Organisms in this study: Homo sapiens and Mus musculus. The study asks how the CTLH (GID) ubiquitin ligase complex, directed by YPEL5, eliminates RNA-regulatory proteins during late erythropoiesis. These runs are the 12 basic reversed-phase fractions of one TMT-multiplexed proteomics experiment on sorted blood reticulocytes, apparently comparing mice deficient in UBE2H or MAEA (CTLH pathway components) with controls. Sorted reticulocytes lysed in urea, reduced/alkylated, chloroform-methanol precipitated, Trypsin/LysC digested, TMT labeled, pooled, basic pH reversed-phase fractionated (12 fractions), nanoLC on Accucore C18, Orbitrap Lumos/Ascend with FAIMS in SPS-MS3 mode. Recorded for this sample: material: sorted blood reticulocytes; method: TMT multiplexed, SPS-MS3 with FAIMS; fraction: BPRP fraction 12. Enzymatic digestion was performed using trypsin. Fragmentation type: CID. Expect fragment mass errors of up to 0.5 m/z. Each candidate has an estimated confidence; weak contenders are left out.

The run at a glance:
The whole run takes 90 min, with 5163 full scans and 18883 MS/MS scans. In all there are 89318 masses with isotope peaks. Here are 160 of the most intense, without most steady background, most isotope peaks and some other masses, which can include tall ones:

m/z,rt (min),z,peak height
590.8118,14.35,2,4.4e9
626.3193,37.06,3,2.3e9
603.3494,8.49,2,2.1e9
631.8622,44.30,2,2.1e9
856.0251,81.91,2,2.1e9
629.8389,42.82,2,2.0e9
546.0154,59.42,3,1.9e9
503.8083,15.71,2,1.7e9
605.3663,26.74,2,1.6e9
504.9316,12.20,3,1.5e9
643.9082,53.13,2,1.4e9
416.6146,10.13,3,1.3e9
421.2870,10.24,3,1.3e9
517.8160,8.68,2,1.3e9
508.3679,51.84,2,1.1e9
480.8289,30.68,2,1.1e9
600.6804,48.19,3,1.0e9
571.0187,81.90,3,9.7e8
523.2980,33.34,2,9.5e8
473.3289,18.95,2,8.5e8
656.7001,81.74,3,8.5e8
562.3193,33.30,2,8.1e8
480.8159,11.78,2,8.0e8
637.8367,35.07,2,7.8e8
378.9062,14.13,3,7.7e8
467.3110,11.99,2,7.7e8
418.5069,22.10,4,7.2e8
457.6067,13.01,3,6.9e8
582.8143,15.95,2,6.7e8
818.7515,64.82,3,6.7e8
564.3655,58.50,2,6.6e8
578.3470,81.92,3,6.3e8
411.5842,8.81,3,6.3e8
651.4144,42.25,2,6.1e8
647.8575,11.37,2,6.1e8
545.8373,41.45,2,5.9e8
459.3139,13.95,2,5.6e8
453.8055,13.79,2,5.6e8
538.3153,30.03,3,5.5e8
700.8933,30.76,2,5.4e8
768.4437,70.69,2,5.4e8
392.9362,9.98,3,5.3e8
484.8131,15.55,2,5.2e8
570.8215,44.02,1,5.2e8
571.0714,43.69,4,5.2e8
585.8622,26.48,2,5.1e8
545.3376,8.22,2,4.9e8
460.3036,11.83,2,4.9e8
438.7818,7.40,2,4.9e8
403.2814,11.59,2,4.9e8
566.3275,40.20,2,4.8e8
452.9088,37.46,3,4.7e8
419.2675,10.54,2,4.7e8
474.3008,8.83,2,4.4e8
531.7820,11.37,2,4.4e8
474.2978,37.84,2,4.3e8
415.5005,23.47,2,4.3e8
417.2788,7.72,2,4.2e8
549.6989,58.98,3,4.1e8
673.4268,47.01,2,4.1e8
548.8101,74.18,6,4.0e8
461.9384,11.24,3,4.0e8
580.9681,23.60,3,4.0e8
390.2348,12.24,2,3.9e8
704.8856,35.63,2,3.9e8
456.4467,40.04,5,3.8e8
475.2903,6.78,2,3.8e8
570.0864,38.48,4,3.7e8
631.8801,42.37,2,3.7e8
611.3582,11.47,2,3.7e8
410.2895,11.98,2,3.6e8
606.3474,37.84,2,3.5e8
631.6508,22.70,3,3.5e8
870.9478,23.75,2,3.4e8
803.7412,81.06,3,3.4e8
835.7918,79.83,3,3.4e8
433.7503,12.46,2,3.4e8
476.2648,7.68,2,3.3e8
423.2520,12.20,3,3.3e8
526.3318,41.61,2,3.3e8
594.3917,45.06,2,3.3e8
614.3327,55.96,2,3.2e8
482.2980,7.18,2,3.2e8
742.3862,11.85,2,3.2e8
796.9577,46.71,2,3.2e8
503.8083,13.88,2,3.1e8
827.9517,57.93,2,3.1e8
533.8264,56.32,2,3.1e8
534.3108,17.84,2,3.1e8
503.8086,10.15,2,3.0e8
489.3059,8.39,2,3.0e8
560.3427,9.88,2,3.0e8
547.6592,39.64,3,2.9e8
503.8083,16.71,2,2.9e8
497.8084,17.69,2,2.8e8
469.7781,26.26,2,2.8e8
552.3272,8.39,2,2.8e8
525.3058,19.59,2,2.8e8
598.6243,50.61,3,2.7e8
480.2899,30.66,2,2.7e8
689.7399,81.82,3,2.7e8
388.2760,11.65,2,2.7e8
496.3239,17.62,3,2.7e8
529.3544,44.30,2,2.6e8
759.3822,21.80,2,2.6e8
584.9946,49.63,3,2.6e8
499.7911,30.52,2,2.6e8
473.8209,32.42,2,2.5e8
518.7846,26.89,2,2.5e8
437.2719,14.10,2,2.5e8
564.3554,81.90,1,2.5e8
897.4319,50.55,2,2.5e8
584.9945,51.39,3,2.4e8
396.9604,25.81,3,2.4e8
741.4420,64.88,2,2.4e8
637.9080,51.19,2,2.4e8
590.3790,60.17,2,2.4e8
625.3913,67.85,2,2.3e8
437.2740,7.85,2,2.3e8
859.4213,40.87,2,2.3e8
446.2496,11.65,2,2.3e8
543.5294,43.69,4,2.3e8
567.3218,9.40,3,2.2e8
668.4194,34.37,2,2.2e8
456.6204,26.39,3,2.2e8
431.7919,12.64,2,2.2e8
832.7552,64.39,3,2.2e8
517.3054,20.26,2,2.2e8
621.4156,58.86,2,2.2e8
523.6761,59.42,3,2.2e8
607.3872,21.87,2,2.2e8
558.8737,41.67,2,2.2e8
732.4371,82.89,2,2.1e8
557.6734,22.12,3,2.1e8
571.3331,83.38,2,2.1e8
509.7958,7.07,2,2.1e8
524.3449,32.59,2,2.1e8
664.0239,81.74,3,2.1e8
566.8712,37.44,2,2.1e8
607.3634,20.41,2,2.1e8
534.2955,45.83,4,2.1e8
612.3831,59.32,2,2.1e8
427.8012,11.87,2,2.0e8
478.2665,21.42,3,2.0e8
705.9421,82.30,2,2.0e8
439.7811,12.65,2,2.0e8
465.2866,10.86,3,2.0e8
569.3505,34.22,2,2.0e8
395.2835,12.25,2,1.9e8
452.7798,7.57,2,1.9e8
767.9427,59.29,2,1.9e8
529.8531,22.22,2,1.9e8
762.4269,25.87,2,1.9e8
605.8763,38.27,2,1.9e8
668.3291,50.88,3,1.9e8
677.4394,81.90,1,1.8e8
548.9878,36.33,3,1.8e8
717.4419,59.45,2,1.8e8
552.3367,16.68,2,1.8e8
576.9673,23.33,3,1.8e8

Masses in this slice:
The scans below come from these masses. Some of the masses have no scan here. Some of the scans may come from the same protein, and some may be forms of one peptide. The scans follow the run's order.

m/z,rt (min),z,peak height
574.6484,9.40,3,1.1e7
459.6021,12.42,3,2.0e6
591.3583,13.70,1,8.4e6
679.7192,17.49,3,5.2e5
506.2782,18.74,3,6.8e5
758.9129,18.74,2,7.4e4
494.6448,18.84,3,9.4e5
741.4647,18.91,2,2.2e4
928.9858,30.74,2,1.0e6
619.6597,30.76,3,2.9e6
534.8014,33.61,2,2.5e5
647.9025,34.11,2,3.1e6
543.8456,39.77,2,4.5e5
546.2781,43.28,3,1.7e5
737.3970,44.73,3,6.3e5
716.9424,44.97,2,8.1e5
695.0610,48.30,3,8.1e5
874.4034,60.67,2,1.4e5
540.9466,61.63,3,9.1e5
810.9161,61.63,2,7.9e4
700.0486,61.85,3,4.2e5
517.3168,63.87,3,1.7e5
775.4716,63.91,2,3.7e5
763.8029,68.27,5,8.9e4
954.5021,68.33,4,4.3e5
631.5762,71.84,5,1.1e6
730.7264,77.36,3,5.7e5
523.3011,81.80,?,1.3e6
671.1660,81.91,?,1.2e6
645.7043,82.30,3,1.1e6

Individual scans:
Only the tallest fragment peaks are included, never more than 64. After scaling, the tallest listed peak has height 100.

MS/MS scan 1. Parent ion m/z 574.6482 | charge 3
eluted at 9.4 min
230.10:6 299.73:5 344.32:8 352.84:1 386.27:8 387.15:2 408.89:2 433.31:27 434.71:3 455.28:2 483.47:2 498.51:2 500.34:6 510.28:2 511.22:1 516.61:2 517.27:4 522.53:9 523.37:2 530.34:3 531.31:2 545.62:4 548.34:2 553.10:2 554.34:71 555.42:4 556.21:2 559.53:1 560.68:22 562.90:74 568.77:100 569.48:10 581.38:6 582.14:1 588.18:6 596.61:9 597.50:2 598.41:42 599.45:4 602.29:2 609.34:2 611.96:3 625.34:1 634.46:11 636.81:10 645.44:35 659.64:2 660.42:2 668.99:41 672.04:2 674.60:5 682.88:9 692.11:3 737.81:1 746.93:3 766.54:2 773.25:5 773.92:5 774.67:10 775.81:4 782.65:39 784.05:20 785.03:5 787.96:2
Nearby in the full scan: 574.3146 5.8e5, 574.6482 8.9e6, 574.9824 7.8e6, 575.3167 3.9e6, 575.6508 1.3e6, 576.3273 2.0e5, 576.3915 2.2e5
Possible peptides: no confident match

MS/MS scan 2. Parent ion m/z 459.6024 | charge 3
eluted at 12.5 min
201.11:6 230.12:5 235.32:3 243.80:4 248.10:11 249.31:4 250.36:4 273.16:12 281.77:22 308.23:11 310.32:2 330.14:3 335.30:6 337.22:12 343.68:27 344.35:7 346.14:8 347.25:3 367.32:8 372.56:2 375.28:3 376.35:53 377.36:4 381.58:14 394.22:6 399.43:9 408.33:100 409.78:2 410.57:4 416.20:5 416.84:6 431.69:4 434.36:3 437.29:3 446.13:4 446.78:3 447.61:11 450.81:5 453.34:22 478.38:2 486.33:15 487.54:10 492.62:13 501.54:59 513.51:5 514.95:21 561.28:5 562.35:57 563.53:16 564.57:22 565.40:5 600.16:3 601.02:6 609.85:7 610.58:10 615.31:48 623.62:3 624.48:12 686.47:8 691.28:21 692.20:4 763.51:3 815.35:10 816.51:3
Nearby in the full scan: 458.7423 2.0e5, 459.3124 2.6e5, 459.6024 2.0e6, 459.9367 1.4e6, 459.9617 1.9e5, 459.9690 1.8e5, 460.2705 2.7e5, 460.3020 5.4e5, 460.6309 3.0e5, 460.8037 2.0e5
Possible peptides:
1. K[TMT6plex]QEAEWK[TMT6plex], 75%
Source protein: Clathrin light chain A (Clta, O08585), if the peptide is right
Ion assignments: 408.33 b5++, 501.54 b6++, 562.35 y2, 376.35 y1, 615.31 b3, 343.68 b4++, 281.77 y2++, 691.28 y3, 563.53 y2 isotope, 486.33 b2, 381.58 y4++, 308.23 b3++, 815.35 b5, 399.43 b5-H2O++, 346.14 y3++, 686.47 b4, 692.20 y3 isotope, 377.36 y1 isotope, 816.51 b5 isotope

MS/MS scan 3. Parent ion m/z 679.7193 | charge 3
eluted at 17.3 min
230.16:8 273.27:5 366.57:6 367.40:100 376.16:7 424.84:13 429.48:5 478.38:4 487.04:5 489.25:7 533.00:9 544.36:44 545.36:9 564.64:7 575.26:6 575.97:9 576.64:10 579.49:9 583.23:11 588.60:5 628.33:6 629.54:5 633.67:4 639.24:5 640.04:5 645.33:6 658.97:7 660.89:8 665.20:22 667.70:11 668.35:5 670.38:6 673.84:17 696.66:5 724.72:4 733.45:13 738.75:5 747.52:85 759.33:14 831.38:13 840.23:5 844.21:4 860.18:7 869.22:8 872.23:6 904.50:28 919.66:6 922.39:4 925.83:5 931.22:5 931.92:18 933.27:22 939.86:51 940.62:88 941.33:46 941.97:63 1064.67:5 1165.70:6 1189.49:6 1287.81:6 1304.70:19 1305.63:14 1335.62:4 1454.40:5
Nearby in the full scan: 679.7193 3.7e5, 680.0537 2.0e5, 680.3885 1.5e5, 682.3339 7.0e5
Possible peptides:
1. [TMT6plex]-AQDTNLTSEDK[TMT6plex]K[TMT6plex], 99%
Source protein: HAUS augmin-like complex subunit 4 (Haus4, Q8BFT2)
Ion assignments: 367.40 y2++, 747.52 y9++, 544.36 b3, 1304.70 b10, 673.84 precursor-H2O+++, 759.33 b5, 1305.63 b10 isotope, 424.84 y3++, 831.38 b11++, 733.45 y2, 583.23 y6++, 545.36 b3 isotope, 533.00 y5++, 869.22 y11++, 376.16 y1, 628.33 b4-NH3, 1189.49 b9, 1165.70 y6, 645.33 b4, 640.04 y7++, 273.27 a1, 1064.67 y5, 478.38 b7-H2O++

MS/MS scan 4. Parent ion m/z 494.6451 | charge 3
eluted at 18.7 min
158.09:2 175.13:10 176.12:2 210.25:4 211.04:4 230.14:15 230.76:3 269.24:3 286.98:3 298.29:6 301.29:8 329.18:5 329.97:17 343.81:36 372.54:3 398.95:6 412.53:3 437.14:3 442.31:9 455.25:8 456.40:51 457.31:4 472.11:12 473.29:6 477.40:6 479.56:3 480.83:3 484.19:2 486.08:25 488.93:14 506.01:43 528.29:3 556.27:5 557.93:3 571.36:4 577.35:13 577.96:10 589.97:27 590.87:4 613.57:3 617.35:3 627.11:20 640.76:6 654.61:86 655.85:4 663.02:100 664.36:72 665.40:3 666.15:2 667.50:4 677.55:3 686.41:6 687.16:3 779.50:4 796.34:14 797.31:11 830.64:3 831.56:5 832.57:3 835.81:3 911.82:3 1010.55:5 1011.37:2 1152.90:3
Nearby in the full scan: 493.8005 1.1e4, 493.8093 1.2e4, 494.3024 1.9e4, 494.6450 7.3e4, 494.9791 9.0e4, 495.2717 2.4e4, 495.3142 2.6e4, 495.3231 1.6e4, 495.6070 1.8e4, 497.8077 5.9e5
Possible peptides:
1. [TMT6plex]-VK[TMT6plex]PQVPAER, 99%
Source protein: Ubiquitin carboxyl-terminal hydrolase 8 (Usp8, Q80U87)
Ion assignments: 654.61 b8++, 456.40 b4++, 506.01 b5++, 343.81 b2++, 589.97 b7++, 796.34 y7, 488.93 precursor-H2O+++, 577.35 y8++, 472.11 y4, 175.13 y1, 686.41 b2, 329.18 b1, 1010.55 b5, 571.36 y5, 1011.37 b5 isotope

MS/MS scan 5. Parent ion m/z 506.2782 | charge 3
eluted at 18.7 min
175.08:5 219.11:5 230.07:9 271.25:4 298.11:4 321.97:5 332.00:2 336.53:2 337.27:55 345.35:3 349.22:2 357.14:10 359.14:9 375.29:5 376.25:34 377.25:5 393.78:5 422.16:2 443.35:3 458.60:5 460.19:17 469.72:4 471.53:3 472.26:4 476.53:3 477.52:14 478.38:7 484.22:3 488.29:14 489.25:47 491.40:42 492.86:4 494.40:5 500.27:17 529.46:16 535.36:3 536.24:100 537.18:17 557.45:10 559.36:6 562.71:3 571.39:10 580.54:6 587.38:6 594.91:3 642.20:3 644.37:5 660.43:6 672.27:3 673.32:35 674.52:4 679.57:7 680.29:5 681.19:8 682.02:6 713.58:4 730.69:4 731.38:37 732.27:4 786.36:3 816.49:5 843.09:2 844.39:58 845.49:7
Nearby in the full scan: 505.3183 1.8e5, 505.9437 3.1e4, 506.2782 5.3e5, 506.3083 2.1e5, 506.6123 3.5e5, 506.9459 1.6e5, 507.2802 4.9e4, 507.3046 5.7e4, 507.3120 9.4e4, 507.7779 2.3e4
Possible peptides:
1. [TMT6plex]-DDVTALHC[Carbamidomethyl]K[TMT6plex], 99%
Source protein: Signal recognition particle subunit SRP72 (Srp72, F8VQC1)
Ion assignments: 536.24 y2, 844.39 b6, 337.27 y3++, 491.40 b7++, 731.38 b5, 673.32 y3, 376.25 y1, 460.19 b2, 537.18 y2 isotope, 500.27 precursor-H2O+++, 529.46 y7++, 357.14 b5-H2O++, 571.39 b8++, 359.14 y1-NH3, 845.49 b6 isotope, 559.36 b3, 660.43 b4, 377.25 y1 isotope, 393.78 y4++, 732.27 b5 isotope, 786.36 y4

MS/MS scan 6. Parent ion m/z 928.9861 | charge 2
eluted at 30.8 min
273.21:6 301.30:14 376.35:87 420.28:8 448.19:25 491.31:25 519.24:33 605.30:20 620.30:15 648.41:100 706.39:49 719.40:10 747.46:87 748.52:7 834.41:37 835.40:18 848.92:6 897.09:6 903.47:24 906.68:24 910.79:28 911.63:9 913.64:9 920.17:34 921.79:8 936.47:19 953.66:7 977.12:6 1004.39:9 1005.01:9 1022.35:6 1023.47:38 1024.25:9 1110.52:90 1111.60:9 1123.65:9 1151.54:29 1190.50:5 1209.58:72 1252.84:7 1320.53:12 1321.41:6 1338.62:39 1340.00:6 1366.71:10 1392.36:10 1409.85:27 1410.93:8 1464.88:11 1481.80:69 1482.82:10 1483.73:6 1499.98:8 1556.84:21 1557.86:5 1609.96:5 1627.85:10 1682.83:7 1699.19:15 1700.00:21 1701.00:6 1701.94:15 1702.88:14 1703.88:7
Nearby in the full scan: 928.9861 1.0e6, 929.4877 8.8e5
Possible peptides:
1. [TMT6plex]-AFAEVSSTETNDK[TMT6plex], 99%
Source protein: Kinesin-like protein KIF15 (Kif15, Q6P9L6)
Ion assignments: 648.41 b4, 1110.52 y8, 376.35 y1, 747.46 b5, 1209.58 y9, 1481.80 b12, 706.39 y4, 1338.62 y10, 1023.47 y7, 834.41 b6, 920.17 precursor-H2O++, 519.24 b3, 1151.54 b9, 1409.85 y11, 491.31 y2 or a3, 448.19 b2, 903.47 b7-H2O, 1556.84 y12, 605.30 y3, 936.47 y6, 835.40 y5, 620.30 a4, 301.30 b1, 1320.53 y10-H2O, 1482.82 b12 isotope, 719.40 a5, 1366.71 b11, 1111.60 y8 isotope, 420.28 a2, 1410.93 y11 isotope, 748.52 b5 isotope, 273.21 a1, 1321.41 y10-H2O isotope, 1557.86 y12 isotope

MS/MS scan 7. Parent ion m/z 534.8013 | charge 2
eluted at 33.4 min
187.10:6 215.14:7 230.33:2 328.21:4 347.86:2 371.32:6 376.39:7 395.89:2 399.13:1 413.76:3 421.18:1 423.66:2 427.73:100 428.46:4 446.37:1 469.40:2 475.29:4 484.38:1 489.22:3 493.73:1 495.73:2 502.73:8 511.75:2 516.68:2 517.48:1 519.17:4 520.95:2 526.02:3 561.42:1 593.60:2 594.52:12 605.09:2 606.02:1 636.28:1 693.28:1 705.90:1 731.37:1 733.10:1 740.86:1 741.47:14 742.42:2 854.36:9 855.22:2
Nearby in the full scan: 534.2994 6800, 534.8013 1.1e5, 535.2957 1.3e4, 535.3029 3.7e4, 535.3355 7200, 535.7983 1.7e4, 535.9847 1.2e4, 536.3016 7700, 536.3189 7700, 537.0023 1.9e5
Possible peptides: none found

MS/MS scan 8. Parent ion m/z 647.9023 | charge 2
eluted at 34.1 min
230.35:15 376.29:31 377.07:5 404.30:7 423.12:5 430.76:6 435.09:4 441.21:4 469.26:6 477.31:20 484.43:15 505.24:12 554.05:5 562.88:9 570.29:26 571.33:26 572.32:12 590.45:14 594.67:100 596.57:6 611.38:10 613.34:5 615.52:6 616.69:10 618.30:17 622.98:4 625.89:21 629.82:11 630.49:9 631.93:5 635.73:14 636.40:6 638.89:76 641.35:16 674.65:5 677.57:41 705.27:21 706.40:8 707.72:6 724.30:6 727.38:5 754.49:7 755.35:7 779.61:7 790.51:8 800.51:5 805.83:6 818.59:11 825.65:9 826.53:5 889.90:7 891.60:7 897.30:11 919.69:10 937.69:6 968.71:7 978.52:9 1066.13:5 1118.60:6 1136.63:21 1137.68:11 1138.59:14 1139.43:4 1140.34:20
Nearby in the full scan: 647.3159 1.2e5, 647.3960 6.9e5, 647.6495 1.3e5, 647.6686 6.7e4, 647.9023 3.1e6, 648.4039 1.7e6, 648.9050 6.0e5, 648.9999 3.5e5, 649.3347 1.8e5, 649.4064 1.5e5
Possible peptides:
1. [TMT6plex]-SSTLSLTK[TMT6plex], 99%
Ion assignments: 638.89 precursor-H2O++, 677.57 y4, 376.29 y1 or a2, 705.27 b5, 477.31 y2 or a3, 618.30 b4, 590.45 y3, 505.24 b3, 818.59 b6, 919.69 b7, 978.52 y7, 790.51 y5, 706.40 b5 isotope, 404.30 b2, 800.51 b6-H2O

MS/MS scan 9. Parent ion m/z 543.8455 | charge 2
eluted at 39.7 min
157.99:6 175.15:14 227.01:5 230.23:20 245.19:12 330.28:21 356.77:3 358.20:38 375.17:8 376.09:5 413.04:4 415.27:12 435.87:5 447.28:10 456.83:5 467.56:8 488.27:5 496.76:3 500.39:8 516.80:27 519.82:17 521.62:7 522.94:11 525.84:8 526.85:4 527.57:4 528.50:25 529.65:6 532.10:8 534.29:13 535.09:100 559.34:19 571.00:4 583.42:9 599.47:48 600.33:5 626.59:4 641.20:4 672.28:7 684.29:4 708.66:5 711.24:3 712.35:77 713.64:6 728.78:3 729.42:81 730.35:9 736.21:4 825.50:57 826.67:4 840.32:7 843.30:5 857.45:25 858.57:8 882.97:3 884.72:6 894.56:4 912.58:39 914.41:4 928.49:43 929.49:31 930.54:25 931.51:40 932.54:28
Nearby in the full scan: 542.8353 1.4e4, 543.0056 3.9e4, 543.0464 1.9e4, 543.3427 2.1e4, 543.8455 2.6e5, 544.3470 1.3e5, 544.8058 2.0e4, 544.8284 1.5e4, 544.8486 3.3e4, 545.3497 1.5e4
Possible peptides:
1. [TMT6plex]-QGIALLSR, 99%
Source protein: Sorting nexin-30 (Snx30, Q8CE50)
Ion assignments: 535.09 precursor-H2O++, 729.42 y7, 712.35 b5, 825.50 b6, 599.47 b4, 912.58 b7, 358.20 b1, 528.50 b3, 330.28 a1, 559.34 y5, 175.15 y1, 415.27 b2, 730.35 y7 isotope, 375.17 y3, 500.39 a3, 157.99 y1-NH3, 529.65 b3 isotope, 488.27 y4, 600.33 b4 isotope, 826.67 b6 isotope, 894.56 b7-H2O

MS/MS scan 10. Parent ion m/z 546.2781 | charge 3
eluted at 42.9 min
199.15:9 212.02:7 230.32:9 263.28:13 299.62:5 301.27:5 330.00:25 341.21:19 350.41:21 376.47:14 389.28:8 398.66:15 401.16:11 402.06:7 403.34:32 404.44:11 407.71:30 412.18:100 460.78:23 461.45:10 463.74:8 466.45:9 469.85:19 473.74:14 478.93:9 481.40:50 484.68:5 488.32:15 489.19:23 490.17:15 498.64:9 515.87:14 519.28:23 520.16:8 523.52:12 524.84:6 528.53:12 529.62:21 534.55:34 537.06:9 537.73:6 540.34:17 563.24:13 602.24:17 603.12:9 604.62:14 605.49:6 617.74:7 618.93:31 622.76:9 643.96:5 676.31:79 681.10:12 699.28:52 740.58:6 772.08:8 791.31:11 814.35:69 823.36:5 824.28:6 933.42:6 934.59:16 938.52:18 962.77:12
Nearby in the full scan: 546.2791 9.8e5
Possible peptides:
1. [TMT6plex]-VFSLM[Oxidation]DPNSPER, 99%
Source protein: Golgi to ER traffic protein 4 homolog (Get4, Q9D1H7)
Ion assignments: 412.18 b5++, 676.31 b4, 814.35 y7, 699.28 y6, 481.40 y8++, 618.93 b9++, 407.71 y7++, 460.78 b6-H2O++, 350.41 y6++, 469.85 b6++, 938.52 b6, 540.34 precursor-H2O+++, 602.24 y5, 488.32 y4, 563.24 b3, 401.16 y3, 603.12 y5 isotope, 537.73 y9++, 823.36 b5, 301.27 a1

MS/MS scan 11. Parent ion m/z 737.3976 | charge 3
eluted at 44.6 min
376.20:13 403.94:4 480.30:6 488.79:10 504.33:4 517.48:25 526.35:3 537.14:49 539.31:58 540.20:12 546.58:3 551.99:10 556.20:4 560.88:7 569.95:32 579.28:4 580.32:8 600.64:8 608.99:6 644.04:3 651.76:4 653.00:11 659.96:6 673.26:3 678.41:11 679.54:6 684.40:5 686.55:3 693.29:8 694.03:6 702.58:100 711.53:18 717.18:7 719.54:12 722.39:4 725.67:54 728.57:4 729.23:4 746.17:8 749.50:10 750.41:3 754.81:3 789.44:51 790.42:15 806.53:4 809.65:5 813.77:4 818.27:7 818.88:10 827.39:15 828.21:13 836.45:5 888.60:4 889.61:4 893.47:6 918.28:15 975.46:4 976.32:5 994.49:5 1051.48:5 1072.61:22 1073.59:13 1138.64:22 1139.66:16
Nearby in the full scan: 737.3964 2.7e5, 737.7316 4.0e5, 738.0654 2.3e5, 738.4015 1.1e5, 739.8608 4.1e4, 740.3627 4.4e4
Possible peptides:
1. [TMT6plex]-SYVVAGSTGSPSVSYYK[TMT6plex], 99%
Source protein: Phosphoinositide 3-kinase regulatory subunit 4 (Pik3r4, Q8VD65)
Ion assignments: 539.31 y2, 789.44 y4, 537.14 y7++, 569.95 b10++, 517.48 b9-H2O++, 1072.61 y7, 1138.64 b10, 711.53 b13++, 1139.66 b10 isotope, 827.39 b15-H2O++, 918.28 b16++, 790.42 y4 isotope, 1073.59 y7 isotope, 376.20 y1, 540.20 y2 isotope, 653.00 b12-H2O++, 678.41 b4, 749.50 b5, 580.32 y8++, 893.47 b7, 608.99 y9++, 679.54 b4 isotope, 480.30 b2, 684.40 y3-H2O, 994.49 b8, 1051.48 b9, 836.45 b15++, 579.28 b3, 975.46 y6, 888.60 y5, 806.53 b6, 526.35 b9++, 750.41 b5 isotope

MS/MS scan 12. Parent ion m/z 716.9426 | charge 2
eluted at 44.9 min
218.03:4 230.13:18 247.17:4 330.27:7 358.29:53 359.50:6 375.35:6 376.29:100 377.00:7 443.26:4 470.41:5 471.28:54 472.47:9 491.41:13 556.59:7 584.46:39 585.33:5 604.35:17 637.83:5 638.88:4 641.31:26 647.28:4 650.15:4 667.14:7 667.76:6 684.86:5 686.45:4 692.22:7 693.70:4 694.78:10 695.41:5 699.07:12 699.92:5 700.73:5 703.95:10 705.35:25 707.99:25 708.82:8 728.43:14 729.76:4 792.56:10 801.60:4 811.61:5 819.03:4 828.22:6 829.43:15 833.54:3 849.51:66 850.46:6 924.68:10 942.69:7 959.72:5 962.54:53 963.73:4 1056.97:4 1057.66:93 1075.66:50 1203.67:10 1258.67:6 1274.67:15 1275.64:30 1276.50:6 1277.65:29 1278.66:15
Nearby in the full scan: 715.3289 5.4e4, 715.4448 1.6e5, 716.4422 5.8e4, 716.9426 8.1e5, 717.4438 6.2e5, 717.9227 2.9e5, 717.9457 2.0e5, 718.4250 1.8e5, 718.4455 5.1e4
Possible peptides:
1. [TMT6plex]-QILGSTIDK[TMT6plex], 99%
Source protein: Glutamine--tRNA ligase (Qars1, Q8BML9)
Ion assignments: 376.29 y1, 1057.66 b8, 849.51 y6, 471.28 b2, 962.54 y7, 358.29 b1 or y1-H2O, 1075.66 y8, 584.46 b3, 641.31 b4, 705.35 y4, 707.99 precursor-H2O++, 604.35 y3, 829.43 b6, 728.43 b5, 491.41 y2, 924.68 b7-H2O, 792.56 y5, 472.47 b2 isotope, 942.69 b7, 330.27 a1, 850.46 y6 isotope, 585.33 b3 isotope, 811.61 b6-H2O, 963.73 y7 isotope, 443.26 a2

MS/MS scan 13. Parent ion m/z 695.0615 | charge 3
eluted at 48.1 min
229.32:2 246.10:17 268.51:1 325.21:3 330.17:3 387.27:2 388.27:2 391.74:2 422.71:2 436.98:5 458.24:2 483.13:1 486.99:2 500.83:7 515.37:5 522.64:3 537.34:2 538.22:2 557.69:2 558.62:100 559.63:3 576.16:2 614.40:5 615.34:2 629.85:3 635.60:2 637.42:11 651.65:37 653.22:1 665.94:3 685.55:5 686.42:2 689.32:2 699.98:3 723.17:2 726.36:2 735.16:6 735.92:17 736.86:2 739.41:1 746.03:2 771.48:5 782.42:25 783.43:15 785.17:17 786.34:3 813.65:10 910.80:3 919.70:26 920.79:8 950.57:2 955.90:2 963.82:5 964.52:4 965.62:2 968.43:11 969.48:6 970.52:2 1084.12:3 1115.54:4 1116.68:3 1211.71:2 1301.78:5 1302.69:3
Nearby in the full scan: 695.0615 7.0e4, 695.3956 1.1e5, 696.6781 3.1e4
Possible peptides:
1. [TMT6plex]-K[TMT6plex]VSVQDWPAVGPDAR, 99%
Source protein: BMP-2-inducible protein kinase (Bmp2k, Q91Z96)
Ion assignments: 558.62 b6++, 651.65 b7++, 919.70 b13++, 782.42 y8, 785.17 b10++, 246.10 y2, 735.92 b9++, 783.43 y8 isotope, 968.43 y9, 813.65 b11++, 500.83 b5++, 969.48 y9 isotope, 614.40 y6, 685.55 y7, 515.37 y5, 1301.78 b7, 436.98 b4++, 1115.54 b6, 1302.69 b7 isotope, 1116.68 b6 isotope, 387.27 b3++, 458.24 y4, 1211.71 y11, 615.34 y6 isotope

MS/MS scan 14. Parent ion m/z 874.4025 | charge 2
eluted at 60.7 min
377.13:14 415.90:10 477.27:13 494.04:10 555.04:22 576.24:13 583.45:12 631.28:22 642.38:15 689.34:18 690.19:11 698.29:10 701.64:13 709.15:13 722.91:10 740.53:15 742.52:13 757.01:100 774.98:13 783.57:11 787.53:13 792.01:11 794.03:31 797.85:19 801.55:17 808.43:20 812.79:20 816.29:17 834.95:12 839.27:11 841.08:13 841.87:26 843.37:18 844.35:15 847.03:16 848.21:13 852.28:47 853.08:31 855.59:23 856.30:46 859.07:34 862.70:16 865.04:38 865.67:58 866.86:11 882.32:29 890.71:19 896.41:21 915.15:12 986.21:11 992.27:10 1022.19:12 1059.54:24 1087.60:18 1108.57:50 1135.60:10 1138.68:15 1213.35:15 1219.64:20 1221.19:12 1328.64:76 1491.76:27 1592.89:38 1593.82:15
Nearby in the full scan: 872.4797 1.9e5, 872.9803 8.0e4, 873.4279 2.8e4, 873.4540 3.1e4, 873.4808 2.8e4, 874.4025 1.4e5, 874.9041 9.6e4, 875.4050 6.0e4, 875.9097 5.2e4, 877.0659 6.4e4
Possible peptides:
1. [TMT6plex]-WC[Carbamidomethyl]IYPTYDYTH, 99%
Source protein: Glutamine--tRNA ligase (Qars1, Q8BML9)
Ion assignments: 1328.64 b8, 865.67 precursor-H2O++, 852.28 b4, 1592.89 b10, 853.08 b4 isotope, 1491.76 b9, 1059.54 y8, 896.41 y7, 689.34 b3, 1593.82 b10 isotope, 576.24 b2, 690.19 b3 isotope, 698.29 y5

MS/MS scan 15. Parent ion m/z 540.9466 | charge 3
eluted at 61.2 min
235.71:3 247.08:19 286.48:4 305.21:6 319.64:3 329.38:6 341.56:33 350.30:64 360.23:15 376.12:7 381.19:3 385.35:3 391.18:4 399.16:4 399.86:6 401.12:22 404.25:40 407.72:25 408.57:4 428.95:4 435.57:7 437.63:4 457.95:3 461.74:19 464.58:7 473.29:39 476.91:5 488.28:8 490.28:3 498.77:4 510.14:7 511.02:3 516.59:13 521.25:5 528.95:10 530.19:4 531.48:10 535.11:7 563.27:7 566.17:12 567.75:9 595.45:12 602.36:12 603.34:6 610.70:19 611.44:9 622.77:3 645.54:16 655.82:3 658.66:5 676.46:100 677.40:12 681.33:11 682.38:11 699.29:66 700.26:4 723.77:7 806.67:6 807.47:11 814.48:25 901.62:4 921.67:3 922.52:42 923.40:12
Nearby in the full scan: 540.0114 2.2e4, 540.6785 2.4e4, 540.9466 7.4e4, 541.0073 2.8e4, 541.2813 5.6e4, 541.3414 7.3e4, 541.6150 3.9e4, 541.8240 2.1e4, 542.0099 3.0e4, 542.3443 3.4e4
Against scan 10, the neutral mass is about 15.99 Da lighter. Shared peaks include that scan's b4, y3, y4, y5, y6, y6++, y7 and y7++. Shifted by that mass, divided by the ion's charge: that scan's b5 to 807.47, b5++ to 404.25, b6 to 922.52, b6++ to 461.74, b9++ to 610.70.
Possible peptides:
1. [TMT6plex]-VFSLMDPNSPER, 99%
Source protein: Golgi to ER traffic protein 4 homolog (Get4, Q9D1H7)
Ion assignments: 676.46 b4, 699.29 y6, 350.30 y6++, 922.52 b6, 404.25 b5++, 473.29 y8++, 814.48 y7, 407.72 y7++, 401.12 y3, 610.70 b9++, 461.74 b6++, 923.40 b6 isotope, 602.36 y5, 677.40 b4 isotope, 807.47 b5, 681.33 y6-H2O, 567.75 b8++, 488.28 y4, 563.27 b3, 329.38 b1, 603.34 y5 isotope, 700.26 y6 isotope

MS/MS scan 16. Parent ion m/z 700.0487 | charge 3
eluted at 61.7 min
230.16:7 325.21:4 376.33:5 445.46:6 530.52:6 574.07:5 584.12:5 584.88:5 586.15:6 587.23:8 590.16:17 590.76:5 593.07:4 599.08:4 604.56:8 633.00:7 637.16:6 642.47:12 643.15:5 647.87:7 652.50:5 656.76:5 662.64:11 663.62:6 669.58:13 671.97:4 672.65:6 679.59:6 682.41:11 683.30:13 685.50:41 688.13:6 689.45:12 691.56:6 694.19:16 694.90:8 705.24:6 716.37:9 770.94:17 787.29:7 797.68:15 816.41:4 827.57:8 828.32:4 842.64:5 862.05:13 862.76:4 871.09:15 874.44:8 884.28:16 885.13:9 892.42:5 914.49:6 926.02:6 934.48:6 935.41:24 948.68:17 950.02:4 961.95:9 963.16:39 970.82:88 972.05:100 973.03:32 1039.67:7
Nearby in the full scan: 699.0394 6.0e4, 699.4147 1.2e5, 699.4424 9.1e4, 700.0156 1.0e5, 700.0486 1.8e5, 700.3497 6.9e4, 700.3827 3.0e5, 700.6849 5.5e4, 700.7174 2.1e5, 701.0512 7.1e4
Possible peptides:
1. [TMT6plex]-TNLSAVVAAQSNWEK[TMT6plex] with a sodium ion in place of a proton (+21.982 Da); the site is not settled, 60%
Source protein: Signal recognition particle subunit SRP72 (Srp72, F8VQC1), if the peptide is right
Ion assignments: 770.94 y12++, 694.19 precursor-H2O+++, 884.28 y14++, 862.05 b14++, 642.47 y9++, 716.37 b5, 376.33 y1

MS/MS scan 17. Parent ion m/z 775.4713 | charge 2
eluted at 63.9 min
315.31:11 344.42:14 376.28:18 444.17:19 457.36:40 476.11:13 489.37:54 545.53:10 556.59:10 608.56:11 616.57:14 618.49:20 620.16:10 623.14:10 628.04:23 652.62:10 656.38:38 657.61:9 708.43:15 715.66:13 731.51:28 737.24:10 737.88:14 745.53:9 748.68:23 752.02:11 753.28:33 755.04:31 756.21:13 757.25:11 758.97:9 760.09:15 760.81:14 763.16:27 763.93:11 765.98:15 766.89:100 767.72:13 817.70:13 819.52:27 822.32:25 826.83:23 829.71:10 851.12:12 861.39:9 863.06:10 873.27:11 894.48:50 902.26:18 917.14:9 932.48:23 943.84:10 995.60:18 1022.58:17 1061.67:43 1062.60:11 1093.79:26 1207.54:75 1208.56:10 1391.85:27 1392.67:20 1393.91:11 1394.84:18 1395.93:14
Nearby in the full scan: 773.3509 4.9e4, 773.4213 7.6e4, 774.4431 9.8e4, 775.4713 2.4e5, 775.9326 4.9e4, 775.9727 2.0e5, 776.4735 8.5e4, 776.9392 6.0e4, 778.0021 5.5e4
Possible peptides:
1. [TMT6plex]-INAQYLELK[TMT6plex], 99%
Source protein: HAUS augmin-like complex subunit 4 (Haus4, Q8BFT2)
Ion assignments: 766.89 precursor-H2O++, 1207.54 y8, 489.37 y2, 894.48 y5, 1061.67 b7, 457.36 b2, 656.38 b4, 731.51 y4, 819.52 b5, 1093.79 y7, 932.48 b6, 618.49 y3, 376.28 y1, 1022.58 y6, 1062.60 b7 isotope, 315.31 a1, 1208.56 y8 isotope

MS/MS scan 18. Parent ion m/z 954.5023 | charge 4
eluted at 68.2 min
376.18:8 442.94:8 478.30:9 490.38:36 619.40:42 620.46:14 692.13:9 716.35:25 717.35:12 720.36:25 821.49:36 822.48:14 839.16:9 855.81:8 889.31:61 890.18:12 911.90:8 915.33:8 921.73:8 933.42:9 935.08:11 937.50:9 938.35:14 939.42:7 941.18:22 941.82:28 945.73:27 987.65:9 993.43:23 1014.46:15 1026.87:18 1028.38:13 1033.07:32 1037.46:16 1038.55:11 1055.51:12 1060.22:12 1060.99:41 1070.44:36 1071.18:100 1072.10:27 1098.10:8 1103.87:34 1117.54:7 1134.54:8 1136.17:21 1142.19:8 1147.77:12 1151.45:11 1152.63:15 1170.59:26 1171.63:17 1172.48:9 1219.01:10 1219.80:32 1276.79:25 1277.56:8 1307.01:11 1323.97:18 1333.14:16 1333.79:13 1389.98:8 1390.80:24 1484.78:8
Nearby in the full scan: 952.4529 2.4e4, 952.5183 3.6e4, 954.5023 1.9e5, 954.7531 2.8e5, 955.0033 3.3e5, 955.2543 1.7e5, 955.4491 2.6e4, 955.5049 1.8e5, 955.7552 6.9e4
Possible peptides:
1. [TMT6plex]-AESQAPAASQPSEPHPVLIPSININSETTENK[TMT6plex], 90%
Source protein: STE20-like serine/threonine-protein kinase (Slk, O54988)
Ion assignments: 619.40 y3, 490.38 y2, 821.49 y5, 1070.44 b19++, 1170.59 b10, 720.36 y4, 716.35 b5, 1171.63 b10 isotope, 1037.46 y7, 1333.14 b24++, 1152.63 b10-H2O, 1014.46 b18++ or a9, 620.46 y3 isotope, 822.48 y5 isotope, 717.35 b5 isotope, 1038.55 y7 isotope, 1151.45 y8, 1219.01 b22++, 933.42 y6-NH3, 937.50 b8-H2O, 1134.54 y8-NH3, 1389.98 b25++, 376.18 y1

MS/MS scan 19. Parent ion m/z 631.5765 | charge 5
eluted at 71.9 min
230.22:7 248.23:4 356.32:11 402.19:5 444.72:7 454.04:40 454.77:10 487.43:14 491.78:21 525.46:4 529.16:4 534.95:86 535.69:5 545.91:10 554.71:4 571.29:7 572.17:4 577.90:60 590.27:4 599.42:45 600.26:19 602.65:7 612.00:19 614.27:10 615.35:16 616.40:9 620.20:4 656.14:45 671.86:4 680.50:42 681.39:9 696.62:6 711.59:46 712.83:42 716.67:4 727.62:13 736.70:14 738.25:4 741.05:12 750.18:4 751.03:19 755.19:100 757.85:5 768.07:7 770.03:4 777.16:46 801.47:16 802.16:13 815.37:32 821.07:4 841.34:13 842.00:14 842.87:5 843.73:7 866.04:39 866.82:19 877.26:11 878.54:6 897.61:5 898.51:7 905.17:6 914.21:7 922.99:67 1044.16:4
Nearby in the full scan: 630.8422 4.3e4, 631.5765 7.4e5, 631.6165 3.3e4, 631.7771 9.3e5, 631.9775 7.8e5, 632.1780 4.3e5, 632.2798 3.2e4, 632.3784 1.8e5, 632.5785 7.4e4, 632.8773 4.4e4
Possible peptides:
1. [TMT6plex]-HGTVASRPPVQIEELIEK[TMT6plex]PGGIIVR, 99%
Source protein: Cytokine receptor-like factor 3 (Crlf3, Q9Z2L7)
Ion assignments: 534.95 b13+++ or y8++, 922.99 b15++, 577.90 b14+++, 711.59 y7, 777.16 y12++, 599.42 y14+++ or y9++, 656.14 y10++, 680.50 b11++, 866.04 b14++, 815.37 b18+++, 491.78 b12+++, 801.47 b13++, 615.35 b15+++, 841.34 y13++, 877.26 y22+++, 356.32 y7++, 614.27 y6, 525.46 b3

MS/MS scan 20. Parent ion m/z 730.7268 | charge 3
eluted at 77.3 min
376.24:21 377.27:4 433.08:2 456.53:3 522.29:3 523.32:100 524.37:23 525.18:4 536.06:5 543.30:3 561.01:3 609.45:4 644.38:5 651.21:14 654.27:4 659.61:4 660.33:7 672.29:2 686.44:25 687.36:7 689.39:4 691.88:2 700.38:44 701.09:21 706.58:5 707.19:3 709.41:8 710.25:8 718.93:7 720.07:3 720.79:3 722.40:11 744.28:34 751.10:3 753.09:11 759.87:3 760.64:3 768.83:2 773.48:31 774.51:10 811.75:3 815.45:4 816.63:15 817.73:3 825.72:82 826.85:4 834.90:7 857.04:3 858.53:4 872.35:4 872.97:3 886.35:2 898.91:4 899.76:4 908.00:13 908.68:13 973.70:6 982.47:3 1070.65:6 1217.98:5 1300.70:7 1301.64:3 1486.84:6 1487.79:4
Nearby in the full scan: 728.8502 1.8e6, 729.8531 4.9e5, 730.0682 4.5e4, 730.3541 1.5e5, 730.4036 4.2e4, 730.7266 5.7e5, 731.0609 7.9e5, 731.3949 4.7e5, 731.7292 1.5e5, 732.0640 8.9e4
Possible peptides:
1. IISAASEGGANVFTVSYFK[TMT6plex], 99%
Source protein: Aspartate--tRNA ligase, cytoplasmic (Dars1, Q922B2)
Ion assignments: 523.32 y2, 825.72 b17-H2O++, 700.38 b15-H2O++, 744.28 b16-H2O++, 773.48 y4, 686.44 y3, 524.37 y2 isotope, 376.24 y1, 908.00 b18++, 753.09 b16++, 722.40 y11-H2O++, 774.51 y4 isotope, 709.41 b15++, 1300.70 b14-H2O, 687.36 y3 isotope, 1070.65 b12, 377.27 y1 isotope, 609.45 b13++, 759.87 y12++, 543.30 b6, 982.47 y17++, 561.01 y7++, 1301.64 b14-H2O isotope, 672.29 b7

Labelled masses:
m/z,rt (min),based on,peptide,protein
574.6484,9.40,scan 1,not assigned,-
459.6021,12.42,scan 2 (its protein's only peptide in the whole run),K[TMT6plex]QEAEWK[TMT6plex] (uncertain),"Clta, if the peptide is right (rests on one peptide)"
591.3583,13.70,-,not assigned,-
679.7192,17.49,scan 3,[TMT6plex]-AQDTNLTSEDK[TMT6plex]K[TMT6plex],Haus4
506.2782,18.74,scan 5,[TMT6plex]-DDVTALHC[Carbamidomethyl]K[TMT6plex],Srp72
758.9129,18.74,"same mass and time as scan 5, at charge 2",[TMT6plex]-DDVTALHC[Carbamidomethyl]K[TMT6plex],Srp72
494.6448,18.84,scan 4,[TMT6plex]-VK[TMT6plex]PQVPAER,Usp8
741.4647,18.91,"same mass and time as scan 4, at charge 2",[TMT6plex]-VK[TMT6plex]PQVPAER,Usp8
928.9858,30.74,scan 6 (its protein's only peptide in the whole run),[TMT6plex]-AFAEVSSTETNDK[TMT6plex],Kif15 (rests on one peptide)
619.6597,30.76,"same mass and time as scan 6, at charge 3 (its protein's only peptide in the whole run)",[TMT6plex]-AFAEVSSTETNDK[TMT6plex],Kif15 (rests on one peptide)
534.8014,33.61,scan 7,not assigned,-
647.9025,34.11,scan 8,[TMT6plex]-SSTLSLTK[TMT6plex],-
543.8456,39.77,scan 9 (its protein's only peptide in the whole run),[TMT6plex]-QGIALLSR,Snx30 (rests on one peptide)
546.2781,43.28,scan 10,[TMT6plex]-VFSLM[Oxidation]DPNSPER,Get4
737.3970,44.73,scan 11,[TMT6plex]-SYVVAGSTGSPSVSYYK[TMT6plex],Pik3r4
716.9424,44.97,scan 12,[TMT6plex]-QILGSTIDK[TMT6plex],Qars1
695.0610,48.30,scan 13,[TMT6plex]-K[TMT6plex]VSVQDWPAVGPDAR,Bmp2k
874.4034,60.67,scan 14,[TMT6plex]-WC[Carbamidomethyl]IYPTYDYTH,Qars1
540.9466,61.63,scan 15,[TMT6plex]-VFSLMDPNSPER,Get4
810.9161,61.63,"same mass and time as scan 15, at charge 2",[TMT6plex]-VFSLMDPNSPER,Get4
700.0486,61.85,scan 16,[TMT6plex]-TNLSAVVAAQSNWEK[TMT6plex] + a sodium ion in place of a proton (+21.982 Da) (site open) (uncertain),"Srp72, if the peptide is right"
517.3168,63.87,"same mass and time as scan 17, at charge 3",[TMT6plex]-INAQYLELK[TMT6plex],Haus4
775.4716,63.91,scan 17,[TMT6plex]-INAQYLELK[TMT6plex],Haus4
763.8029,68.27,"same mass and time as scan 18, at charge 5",[TMT6plex]-AESQAPAASQPSEPHPVLIPSININSETTENK[TMT6plex],Slk
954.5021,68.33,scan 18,[TMT6plex]-AESQAPAASQPSEPHPVLIPSININSETTENK[TMT6plex],Slk
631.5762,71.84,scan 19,[TMT6plex]-HGTVASRPPVQIEELIEK[TMT6plex]PGGIIVR,Crlf3
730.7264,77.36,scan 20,IISAASEGGANVFTVSYFK[TMT6plex],Dars1
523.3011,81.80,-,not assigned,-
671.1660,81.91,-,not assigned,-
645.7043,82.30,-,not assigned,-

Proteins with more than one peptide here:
- Scans 3 and 17: 2 peptides of HAUS augmin-like complex subunit 4 (Haus4, Q8BFT2). These scans cover residues 99-110 and 263-271 of its 363 residues.
- Scans 12 and 14: 2 peptides of Glutamine--tRNA ligase (Qars1, Q8BML9). These scans cover residues 42-50 and 432-442 of its 775 residues.